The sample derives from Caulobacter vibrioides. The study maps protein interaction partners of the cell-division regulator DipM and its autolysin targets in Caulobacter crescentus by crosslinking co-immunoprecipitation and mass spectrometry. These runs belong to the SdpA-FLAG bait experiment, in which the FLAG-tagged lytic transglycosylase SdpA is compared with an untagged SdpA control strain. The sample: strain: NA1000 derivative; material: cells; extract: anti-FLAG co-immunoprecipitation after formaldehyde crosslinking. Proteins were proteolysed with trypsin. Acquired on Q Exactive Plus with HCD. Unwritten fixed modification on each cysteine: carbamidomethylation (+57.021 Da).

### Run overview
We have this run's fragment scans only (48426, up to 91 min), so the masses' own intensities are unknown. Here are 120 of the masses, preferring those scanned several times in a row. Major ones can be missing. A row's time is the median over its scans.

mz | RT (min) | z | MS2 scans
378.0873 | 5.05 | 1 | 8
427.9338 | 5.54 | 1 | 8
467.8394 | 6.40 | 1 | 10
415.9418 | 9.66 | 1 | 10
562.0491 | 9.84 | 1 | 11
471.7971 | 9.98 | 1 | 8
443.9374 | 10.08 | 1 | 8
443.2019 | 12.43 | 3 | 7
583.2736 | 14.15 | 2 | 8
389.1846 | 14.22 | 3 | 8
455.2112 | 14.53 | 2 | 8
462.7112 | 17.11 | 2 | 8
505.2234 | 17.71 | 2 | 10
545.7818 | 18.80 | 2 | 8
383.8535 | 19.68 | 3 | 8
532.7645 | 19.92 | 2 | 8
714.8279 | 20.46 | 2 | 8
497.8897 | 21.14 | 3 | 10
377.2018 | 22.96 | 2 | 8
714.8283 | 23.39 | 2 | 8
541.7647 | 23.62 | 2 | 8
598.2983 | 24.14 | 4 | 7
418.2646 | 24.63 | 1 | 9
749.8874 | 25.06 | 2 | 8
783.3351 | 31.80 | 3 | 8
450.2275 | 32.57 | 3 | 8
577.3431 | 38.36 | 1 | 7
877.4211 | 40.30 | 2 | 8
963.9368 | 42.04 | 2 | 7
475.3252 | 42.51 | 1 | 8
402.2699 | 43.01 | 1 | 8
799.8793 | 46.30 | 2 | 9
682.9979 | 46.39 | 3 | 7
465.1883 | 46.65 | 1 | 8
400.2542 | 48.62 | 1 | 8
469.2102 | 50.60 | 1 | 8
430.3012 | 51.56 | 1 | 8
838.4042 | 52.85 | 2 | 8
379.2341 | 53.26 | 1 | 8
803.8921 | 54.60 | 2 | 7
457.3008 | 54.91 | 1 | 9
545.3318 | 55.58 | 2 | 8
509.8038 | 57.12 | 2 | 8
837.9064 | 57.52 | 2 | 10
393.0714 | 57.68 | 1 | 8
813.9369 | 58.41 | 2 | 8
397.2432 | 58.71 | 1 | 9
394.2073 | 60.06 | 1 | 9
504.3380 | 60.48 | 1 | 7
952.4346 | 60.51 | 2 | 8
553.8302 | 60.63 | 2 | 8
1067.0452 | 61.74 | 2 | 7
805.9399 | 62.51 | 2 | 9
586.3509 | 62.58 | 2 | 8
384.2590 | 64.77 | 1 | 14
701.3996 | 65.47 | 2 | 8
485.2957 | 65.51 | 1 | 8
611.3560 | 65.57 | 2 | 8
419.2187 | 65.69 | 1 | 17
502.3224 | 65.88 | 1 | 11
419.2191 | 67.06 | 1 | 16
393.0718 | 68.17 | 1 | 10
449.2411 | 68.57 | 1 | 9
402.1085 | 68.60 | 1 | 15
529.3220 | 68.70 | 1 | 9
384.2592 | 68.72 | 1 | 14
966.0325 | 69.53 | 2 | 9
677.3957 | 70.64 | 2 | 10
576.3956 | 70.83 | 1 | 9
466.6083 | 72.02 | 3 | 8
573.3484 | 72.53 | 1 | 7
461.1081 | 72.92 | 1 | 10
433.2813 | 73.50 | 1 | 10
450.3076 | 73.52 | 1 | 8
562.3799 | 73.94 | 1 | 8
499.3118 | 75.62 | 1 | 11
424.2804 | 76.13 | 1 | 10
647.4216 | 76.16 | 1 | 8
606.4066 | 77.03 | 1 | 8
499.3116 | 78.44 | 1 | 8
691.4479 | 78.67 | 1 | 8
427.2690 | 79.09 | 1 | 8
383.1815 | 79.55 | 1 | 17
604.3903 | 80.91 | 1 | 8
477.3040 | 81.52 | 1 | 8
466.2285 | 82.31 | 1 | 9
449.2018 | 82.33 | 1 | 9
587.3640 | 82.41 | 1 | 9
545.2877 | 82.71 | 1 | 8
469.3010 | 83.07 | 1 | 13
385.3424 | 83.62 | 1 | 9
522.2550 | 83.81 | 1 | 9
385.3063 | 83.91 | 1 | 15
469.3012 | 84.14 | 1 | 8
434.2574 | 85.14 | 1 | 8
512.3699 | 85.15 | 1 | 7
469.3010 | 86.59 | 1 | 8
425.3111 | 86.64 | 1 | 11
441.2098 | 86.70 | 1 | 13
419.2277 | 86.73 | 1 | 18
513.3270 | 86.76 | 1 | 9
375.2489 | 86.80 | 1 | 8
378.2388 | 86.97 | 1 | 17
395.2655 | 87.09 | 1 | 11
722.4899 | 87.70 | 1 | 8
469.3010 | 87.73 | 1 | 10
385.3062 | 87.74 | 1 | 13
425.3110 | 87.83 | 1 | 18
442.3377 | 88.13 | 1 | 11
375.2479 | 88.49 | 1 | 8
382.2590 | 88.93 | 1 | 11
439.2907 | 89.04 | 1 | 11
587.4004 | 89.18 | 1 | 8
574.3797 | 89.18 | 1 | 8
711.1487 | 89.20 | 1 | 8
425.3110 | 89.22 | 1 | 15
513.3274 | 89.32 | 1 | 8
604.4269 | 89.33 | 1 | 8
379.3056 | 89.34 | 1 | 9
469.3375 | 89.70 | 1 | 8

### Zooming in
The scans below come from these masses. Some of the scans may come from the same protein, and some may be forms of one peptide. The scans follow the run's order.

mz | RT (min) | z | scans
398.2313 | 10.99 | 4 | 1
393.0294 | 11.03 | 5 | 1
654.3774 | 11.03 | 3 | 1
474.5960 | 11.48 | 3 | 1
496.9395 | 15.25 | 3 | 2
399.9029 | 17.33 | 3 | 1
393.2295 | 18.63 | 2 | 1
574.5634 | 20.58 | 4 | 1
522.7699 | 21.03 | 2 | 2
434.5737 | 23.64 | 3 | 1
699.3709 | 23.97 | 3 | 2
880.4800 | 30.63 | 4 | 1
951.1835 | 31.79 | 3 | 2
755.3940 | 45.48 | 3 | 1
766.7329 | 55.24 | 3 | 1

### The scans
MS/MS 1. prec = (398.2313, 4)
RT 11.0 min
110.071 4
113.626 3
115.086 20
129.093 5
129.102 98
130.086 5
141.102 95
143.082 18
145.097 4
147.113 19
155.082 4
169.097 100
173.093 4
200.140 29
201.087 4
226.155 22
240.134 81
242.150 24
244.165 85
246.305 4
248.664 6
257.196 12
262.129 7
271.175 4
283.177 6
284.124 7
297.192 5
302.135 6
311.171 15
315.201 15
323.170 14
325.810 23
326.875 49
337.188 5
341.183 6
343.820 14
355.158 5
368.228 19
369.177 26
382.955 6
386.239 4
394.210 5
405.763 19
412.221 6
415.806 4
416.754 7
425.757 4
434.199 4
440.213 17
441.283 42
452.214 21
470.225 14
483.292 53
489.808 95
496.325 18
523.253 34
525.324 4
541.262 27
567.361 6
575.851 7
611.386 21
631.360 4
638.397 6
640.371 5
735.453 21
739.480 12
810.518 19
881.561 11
Match: APAAETAPAAKKPAAPK - near certain
Source protein: Esterase lipase family protein FzeB (fzeB, A0A0H3CDE1)
Marked peaks: 147.11 = y1, 244.17 = y2, 315.20 = y3, 386.24 = y4, 483.29 = y5, 242.15 = y5^2+, 611.39 = y6, 739.48 = y7, 810.52 = y8, 405.76 = y8^2+, 881.56 = y9, 441.28 = y9^2+, 489.81 = y10^2+, 326.88 = y10^3+, 525.32 = y11^2+, 575.85 = y12^2+, 640.37 = y13^2+, 169.10 = b2, 240.13 = b3, 311.17 = b4, 440.21 = b5, 541.26 = b6, 129.10 = y1-18, 130.09 = y1-17, 226.16 = y2-18, 297.19 = y3-18, 368.23 = y4-18, 631.36 = y13-18^2+, 523.25 = b6-18, 141.10 = a2, 283.18 = a4, 412.22 = a5, 115.09 = int. AA-28, 143.08 = int. AA, 145.10 = int. TA-28, 155.08 = int. TA-18, 173.09 = int. TA, 200.14 = int. AK, 201.09 = int. AE, 257.20 = int. KK, 271.18 = int. AAK, 284.12 = int. AET-18, 302.14 = int. AET, 337.19 = int. PAAP, 341.18 = int. TAPA, 369.18 = int. PAAE, 470.23 = int. PAAET, 496.33 = int. PAAKK

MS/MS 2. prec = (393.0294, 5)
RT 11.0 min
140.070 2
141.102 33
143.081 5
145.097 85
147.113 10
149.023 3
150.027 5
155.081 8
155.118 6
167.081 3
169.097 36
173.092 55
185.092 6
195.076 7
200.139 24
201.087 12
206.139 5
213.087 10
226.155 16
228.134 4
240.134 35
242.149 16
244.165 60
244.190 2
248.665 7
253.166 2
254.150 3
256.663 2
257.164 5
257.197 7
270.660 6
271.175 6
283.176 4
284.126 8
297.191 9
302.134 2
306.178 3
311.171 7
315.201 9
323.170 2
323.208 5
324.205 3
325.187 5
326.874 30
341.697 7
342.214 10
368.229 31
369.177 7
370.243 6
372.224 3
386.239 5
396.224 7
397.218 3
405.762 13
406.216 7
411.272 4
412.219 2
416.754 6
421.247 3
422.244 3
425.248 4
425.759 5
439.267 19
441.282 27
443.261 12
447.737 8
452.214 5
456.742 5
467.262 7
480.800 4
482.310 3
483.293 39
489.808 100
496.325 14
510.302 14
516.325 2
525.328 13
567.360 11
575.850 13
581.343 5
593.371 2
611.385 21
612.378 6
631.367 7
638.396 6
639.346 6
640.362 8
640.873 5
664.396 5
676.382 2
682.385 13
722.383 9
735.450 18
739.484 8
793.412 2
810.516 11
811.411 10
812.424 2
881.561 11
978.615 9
Relative to scan 1, this peptide measures about 371.21 Da heavier. The peaks in common include scan 1's y8, y8^2+, y9, y9^2+, y10^2+, y10^3+, y11^2+ and y12^2+. Shifted by that mass: that scan's b4 to 682.39 (b8 here).
Match: TAAKAPAAETAPAAKKPAAPK - near certain
Source protein: Esterase lipase family protein FzeB (fzeB, A0A0H3CDE1)
Marked peaks: 147.11 = y1, 244.17 = y2, 315.20 = y3, 386.24 = y4, 483.29 = y5, 242.15 = y5^2+, 611.39 = y6, 739.48 = y7, 370.24 = y7^2+, 810.52 = y8, 405.76 = y8^2+, 881.56 = y9, 441.28 = y9^2+, 978.62 = y10, 489.81 = y10^2+, 326.87 = y10^3+, 525.33 = y11^2+, 575.85 = y12^2+, 173.09 = b2, 372.22 = b4, 443.26 = b5, 270.66 = b6^2+, 306.18 = b7^2+, 682.39 = b8, 341.70 = b8^2+, 406.22 = b9^2+, 456.74 = b10^2+, 226.16 = y2-18, 297.19 = y3-18, 368.23 = y4-18, 631.37 = y13-18^2+, 155.08 = b2-18, 425.25 = b5-18, 793.41 = b9-18, 397.22 = b9-18^2+, 447.74 = b10-18^2+, 145.10 = a2, 141.10 = int. AP-28, 143.08 = int. AA, 169.10 = int. AP, 200.14 = int. AK, 201.09 = int. AE, 240.13 = int. APA, 257.20 = int. KK, 271.18 = int. AAK, 284.13 = int. AET-18, 302.13 = int. AET, 311.17 = int. APAA, 342.21 = int. AAKA, 369.18 = int. PAAE, 496.33 = int. PAAKK

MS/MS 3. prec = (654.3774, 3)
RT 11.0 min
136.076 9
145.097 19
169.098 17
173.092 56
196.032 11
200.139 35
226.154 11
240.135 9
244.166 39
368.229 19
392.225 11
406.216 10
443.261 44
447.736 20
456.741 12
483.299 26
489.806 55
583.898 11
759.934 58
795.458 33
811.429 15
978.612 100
The same neutral mass as scan 2, in a different charge state and at about the same time. The peaks in common include scan 2's b2, b5, b9^2+, b10^2+, y2, y5, y10 and y10^2+.
Match: TAAKAPAAETAPAAKKPAAPK - very likely
Source protein: Esterase lipase family protein FzeB (fzeB, A0A0H3CDE1)
Marked peaks: 244.17 = y2, 483.30 = y5, 978.61 = y10, 489.81 = y10^2+, 759.93 = y16^2+, 795.46 = y17^2+, 173.09 = b2, 443.26 = b5, 811.43 = b9, 406.22 = b9^2+, 456.74 = b10^2+, 226.15 = y2-18, 368.23 = y4-18, 447.74 = b10-18^2+, 145.10 = a2, 169.10 = int. AP, 200.14 = int. AK, 240.14 = int. APA

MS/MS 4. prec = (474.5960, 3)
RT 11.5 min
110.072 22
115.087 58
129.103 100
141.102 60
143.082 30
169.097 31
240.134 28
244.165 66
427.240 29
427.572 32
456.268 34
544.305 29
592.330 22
Match: AAPAAEAPAKSAAAPK - very likely
Source protein: Esterase lipase family protein FzeB (fzeB, A0A0H3CDE1)
Marked peaks: 244.17 = y2, 544.31 = y6, 456.27 = y10^2+, 427.24 = y14^3+, 143.08 = b2, 240.13 = b3, 129.10 = y1-18, 115.09 = a2, 141.10 = int. AP-28, 169.10 = int. AP, 427.57 = y14^3+ M+1

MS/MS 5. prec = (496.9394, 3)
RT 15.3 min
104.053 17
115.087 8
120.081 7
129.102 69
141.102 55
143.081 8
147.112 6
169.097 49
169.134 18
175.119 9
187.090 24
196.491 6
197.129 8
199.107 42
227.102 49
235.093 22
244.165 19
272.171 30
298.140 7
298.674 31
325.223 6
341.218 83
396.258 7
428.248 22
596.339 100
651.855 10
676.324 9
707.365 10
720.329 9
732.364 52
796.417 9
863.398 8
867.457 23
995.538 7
Match: APEPVKAAEPASPPK - near certain
Source protein: Esterase lipase family protein FzeB (fzeB, A0A0H3CDE1)
Marked peaks: 147.11 = y1, 244.17 = y2, 341.22 = y3, 428.25 = y4, 596.34 = y6, 298.67 = y6^2+, 796.42 = y8, 867.46 = y9, 169.10 = b2, 298.14 = b3, 129.10 = y1-18, 707.37 = y7-18, 651.86 = y13-18^2+, 141.10 = a2, 115.09 = int. AA-28, 143.08 = int. AA, 169.13 = int. PV-28, 197.13 = int. PV, 199.11 = int. PE-28, 227.10 = int. PE, 325.22 = int. PVK, 396.26 = int. PVKA

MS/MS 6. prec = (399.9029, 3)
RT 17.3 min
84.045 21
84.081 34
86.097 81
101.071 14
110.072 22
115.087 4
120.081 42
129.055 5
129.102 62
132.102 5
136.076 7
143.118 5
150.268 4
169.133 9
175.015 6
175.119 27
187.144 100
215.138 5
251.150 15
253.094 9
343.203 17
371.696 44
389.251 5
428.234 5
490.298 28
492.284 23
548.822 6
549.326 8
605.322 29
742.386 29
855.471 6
Match: TLKIHDTLTR - near certain
Source protein: Cysteine--tRNA ligase (cysS, B8GZS3)
Marked peaks: 175.12 = y1, 389.25 = y3, 490.30 = y4, 605.32 = y5, 742.39 = y6, 371.70 = y6^2+, 855.47 = y7, 428.23 = y7^2+, 492.28 = y8^2+, 548.82 = y9^2+, 215.14 = b2, 187.14 = a2, 251.15 = int. IH, 253.09 = int. HD, 84.08 = imm(K-17), 86.10 = imm(L/I), 110.07 = imm(H)

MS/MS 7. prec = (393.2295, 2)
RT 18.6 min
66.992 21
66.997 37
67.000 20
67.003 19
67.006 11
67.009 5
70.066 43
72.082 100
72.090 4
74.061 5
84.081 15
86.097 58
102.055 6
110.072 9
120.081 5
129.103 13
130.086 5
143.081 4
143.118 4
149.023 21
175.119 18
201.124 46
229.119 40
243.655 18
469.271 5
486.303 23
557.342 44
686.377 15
Match: VEAPTIR - very likely
Source protein: Esterase lipase family protein FzeB (fzeB, A0A0H3CDE1)
Marked peaks: 175.12 = y1, 486.30 = y4, 243.66 = y4^2+, 557.34 = y5, 686.38 = y6, 229.12 = b2, 469.27 = y4-17, 201.12 = a2, 70.07 = imm(P), 72.08 = imm(V), 74.06 = imm(T), 86.10 = imm(L/I), 102.06 = imm(E)

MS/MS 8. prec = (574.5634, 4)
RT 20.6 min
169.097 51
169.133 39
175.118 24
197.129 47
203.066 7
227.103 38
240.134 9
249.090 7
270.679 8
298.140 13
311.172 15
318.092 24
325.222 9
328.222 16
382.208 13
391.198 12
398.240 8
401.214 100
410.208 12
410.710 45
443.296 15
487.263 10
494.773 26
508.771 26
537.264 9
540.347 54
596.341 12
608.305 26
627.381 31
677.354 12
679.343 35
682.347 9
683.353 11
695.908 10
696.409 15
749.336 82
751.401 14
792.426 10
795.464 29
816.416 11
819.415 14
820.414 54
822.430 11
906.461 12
Match: APEPAAAAPEPVKAAEPASPPKAK - very likely
Source protein: Esterase lipase family protein FzeB (fzeB, A0A0H3CDE1)
Marked peaks: 443.30 = y4, 540.35 = y5, 270.68 = y5^2+, 627.38 = y6, 795.46 = y8, 398.24 = y8^2+, 695.91 = y14^2+, 169.10 = b2, 298.14 = b3, 537.26 = b6, 608.31 = b7, 679.34 = b8, 677.35 = b15-18^2+, 240.13 = int. PAA, 311.17 = int. PAAA, 325.22 = int. PVK, 382.21 = int. PAAAA, 596.34 = int. PVKAAE, 696.41 = y14^2+ M+1

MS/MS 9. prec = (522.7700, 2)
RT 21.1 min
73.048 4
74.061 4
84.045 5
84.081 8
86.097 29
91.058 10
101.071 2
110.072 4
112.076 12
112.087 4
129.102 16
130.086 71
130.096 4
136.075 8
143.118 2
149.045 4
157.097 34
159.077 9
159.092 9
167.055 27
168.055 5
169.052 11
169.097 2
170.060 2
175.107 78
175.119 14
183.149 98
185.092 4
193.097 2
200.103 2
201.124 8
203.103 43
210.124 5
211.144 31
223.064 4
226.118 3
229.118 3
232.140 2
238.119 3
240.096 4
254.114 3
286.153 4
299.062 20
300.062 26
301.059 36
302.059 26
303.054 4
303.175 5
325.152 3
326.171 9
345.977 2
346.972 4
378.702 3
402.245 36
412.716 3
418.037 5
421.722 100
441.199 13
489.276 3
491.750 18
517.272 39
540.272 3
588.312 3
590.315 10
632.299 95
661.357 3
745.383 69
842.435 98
Match: TTPLDDVQR - near certain
Source protein: Esterase lipase family protein FzeB (fzeB, A0A0H3CDE1)
Marked peaks: 175.12 = y1, 303.18 = y2, 402.25 = y3, 517.27 = y4, 632.30 = y5, 745.38 = y6, 842.44 = y7, 421.72 = y7^2+, 203.10 = b2, 286.15 = y2-17, 412.72 = y7-18^2+, 185.09 = b2-18, 74.06 = a1, 175.11 = a2, 183.15 = int. PL-28, 201.12 = int. LD-28, 211.14 = int. PL, 229.12 = int. LD, 326.17 = int. PLD, 441.20 = int. PLDD, 84.05 = imm(Q-17), 86.10 = imm(L/I), 101.07 = imm(Q), 112.09 = imm(R-17)

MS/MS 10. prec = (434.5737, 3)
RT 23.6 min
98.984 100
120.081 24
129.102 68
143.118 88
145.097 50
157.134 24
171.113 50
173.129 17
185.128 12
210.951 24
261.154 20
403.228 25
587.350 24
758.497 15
Match: AVTAGDTVAIAANK - very likely
Source protein: Cysteine--tRNA ligase (cysS, B8GZS3)
Marked peaks: 261.15 = y2, 403.23 = y4, 587.35 = y6, 171.11 = b2, 129.10 = y1-18, 143.12 = a2

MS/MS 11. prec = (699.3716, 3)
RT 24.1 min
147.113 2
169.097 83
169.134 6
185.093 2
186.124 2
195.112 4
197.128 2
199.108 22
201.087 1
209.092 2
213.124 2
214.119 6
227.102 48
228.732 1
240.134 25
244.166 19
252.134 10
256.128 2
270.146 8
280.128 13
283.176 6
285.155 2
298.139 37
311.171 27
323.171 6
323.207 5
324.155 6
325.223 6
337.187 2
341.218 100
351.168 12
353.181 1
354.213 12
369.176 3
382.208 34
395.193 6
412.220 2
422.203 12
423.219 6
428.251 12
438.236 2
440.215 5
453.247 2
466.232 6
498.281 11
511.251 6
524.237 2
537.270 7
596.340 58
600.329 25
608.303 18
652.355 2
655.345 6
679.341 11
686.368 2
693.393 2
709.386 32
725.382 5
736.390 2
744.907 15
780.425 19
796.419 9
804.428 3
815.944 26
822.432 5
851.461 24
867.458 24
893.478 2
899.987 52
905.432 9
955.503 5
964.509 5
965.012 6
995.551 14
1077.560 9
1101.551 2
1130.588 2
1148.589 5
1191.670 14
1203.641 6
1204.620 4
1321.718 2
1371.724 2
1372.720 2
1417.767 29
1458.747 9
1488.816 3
Against scan 8, this peptide measures about 199.13 Da lighter. The peaks in common include that scan's b2, b3, b6, b7 and b8. Moved by the same mass: that scan's y4 to 244.17 (y2 here), y5 to 341.22 (y3 here), y6 to 428.25 (y4 here), y8 to 596.34 (y6 here).
Match: APEPAAAAPEPVKAAEPASPPK - near certain
Source protein: Esterase lipase family protein FzeB (fzeB, A0A0H3CDE1)
Marked peaks: 147.11 = y1, 244.17 = y2, 341.22 = y3, 428.25 = y4, 596.34 = y6, 725.38 = y7, 796.42 = y8, 867.46 = y9, 995.55 = y10, 498.28 = y10^2+, 1191.67 = y12, 1417.77 = y14, 709.39 = y14^2+, 1488.82 = y15, 744.91 = y15^2+, 780.43 = y16^2+, 815.94 = y17^2+, 851.46 = y18^2+, 899.99 = y19^2+, 600.33 = y19^3+, 964.51 = y20^2+, 169.10 = b2, 298.14 = b3, 395.19 = b4, 466.23 = b5, 537.27 = b6, 608.30 = b7, 679.34 = b8, 905.43 = b10, 1101.55 = b12, 1371.72 = b15, 686.37 = b15^2+, 323.21 = y3-18, 736.39 = y15-17^2+, 955.50 = y20-18^2+, 280.13 = b3-18, 270.15 = a3, 438.24 = a5, 169.13 = int. PV-28, 185.09 = int. SP, 195.11 = int. PP, 197.13 = int. PV, 199.11 = int. PE-28, 201.09 = int. AE, 209.09 = int. PE-18, 214.12 = int. AAA, 227.10 = int. PE, 240.13 = int. PAA, 256.13 = int. PAS, 285.16 = int. AAAA, 311.17 = int. PAAA, 324.16 = int. PEP, 325.22 = int. PVK, 353.18 = int. PASP, 369.18 = int. EPAA, 382.21 = int. PAAAA, 965.01 = y20^2+ M+1, 1372.72 = b15 M+1

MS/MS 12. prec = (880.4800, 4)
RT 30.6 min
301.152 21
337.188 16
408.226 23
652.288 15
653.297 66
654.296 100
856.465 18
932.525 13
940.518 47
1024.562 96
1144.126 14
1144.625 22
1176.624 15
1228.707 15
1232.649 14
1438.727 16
Match: TQAPAAKVEPAPAPAAPAPAPAPAKAPEPAAAAPEPVK - toss-up
Source protein: Esterase lipase family protein FzeB (fzeB, A0A0H3CDE1), if the peptide is right
Marked peaks: 1176.62 = y12, 856.47 = y18^2+, 940.52 = y20^2+, 1024.56 = y22^2+, 1144.13 = y25^2+, 301.15 = b3, 932.53 = y10-18, 337.19 = int. PAPA, 408.23 = int. PAPAA, 1144.63 = y25^2+ M+1

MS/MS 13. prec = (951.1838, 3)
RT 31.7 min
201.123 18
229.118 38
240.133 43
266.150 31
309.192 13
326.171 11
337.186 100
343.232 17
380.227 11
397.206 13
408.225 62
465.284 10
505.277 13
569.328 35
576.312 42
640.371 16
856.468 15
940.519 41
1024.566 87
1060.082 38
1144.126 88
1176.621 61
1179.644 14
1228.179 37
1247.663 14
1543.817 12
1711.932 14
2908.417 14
Match: VEPAPAPAAPAPAPAPAKAPEPAAAAPEPVK - near certain
Source protein: Esterase lipase family protein FzeB (fzeB, A0A0H3CDE1)
Marked peaks: 343.23 = y3, 569.33 = y5, 640.37 = y6, 1176.62 = y12, 1247.66 = y13, 1543.82 = y16, 1711.93 = y18, 856.47 = y18^2+, 940.52 = y20^2+, 1024.57 = y22^2+, 1060.08 = y23^2+, 1144.13 = y25^2+, 1179.64 = y26^2+, 1228.18 = y27^2+, 229.12 = b2, 326.17 = b3, 397.21 = b4, 201.12 = a2, 240.13 = int. APA, 266.15 = int. PAP, 337.19 = int. PAPA, 408.23 = int. PAPAA, 465.28 = int. PAPAK, 505.28 = int. PAPAPA

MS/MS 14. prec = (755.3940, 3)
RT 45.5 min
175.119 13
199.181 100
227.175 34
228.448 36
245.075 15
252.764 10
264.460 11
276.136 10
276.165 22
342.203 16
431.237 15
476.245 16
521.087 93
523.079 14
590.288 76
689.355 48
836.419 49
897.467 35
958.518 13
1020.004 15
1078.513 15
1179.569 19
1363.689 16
Match: LLDEPPHVLATGGGAFVNAETR - near certain
Source protein: Shikimate kinase (aroK, B8H331)
Marked peaks: 175.12 = y1, 276.17 = y2, 476.25 = y4, 590.29 = y5, 689.36 = y6, 836.42 = y7, 1078.51 = y11, 1179.57 = y12, 1363.69 = y14, 897.47 = y18^2+, 227.18 = b2, 342.20 = b3, 199.18 = a2, 245.08 = int. DE, 276.14 = int. GAF, 431.24 = int. PPHV

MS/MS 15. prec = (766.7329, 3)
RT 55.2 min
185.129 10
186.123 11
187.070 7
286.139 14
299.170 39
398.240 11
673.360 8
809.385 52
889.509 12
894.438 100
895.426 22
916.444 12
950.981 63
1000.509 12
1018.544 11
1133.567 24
Match: LANVLGLPFRDADNEVEAAAGR - very likely
Source protein: Shikimate kinase (aroK, B8H331)
Marked peaks: 673.36 = y7, 916.44 = y9, 809.39 = y15^2+, 894.44 = y17^2+, 950.98 = y18^2+, 1000.51 = y19^2+, 185.13 = b2, 299.17 = b3, 398.24 = b4, 187.07 = int. DA

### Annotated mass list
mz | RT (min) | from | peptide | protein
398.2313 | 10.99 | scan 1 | APAAETAPAAKKPAAPK | fzeB
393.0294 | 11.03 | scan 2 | TAAKAPAAETAPAAKKPAAPK | fzeB
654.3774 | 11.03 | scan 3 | TAAKAPAAETAPAAKKPAAPK | fzeB
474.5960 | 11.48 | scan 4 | AAPAAEAPAKSAAAPK | fzeB
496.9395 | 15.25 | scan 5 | APEPVKAAEPASPPK | fzeB
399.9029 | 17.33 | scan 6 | TLKIHDTLTR | cysS
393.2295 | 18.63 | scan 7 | VEAPTIR | fzeB
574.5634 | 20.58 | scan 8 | APEPAAAAPEPVKAAEPASPPKAK | fzeB
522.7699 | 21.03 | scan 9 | TTPLDDVQR | fzeB
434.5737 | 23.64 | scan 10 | AVTAGDTVAIAANK | cysS
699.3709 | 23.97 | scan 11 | APEPAAAAPEPVKAAEPASPPK | fzeB
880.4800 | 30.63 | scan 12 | TQAPAAKVEPAPAPAAPAPAPAPAKAPEPAAAAPEPVK (uncertain) | fzeB, if the peptide is right
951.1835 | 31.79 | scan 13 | VEPAPAPAAPAPAPAPAKAPEPAAAAPEPVK | fzeB
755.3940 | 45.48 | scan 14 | LLDEPPHVLATGGGAFVNAETR | aroK
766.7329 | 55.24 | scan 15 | LANVLGLPFRDADNEVEAAAGR | aroK

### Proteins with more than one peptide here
- Scans 1, 2, 3, 4, 5, 7, 8, 9, 11 and 13: 9 peptides of Esterase lipase family protein FzeB (fzeB, A0A0H3CDE1). These scans cover residues 32-38, 209-217, 265-306, 337-352 and 375-395 of its 438 residues. Scan 12 may belong here too.
- Scans 6 and 10: 2 peptides of Cysteine--tRNA ligase (cysS, B8GZS3). These scans cover residues 2-11 and 371-384 of its 463 residues.
- Scans 14 and 15: 2 peptides of Shikimate kinase (aroK, B8H331). These scans cover residues 51-72 and 97-118 of its 200 residues.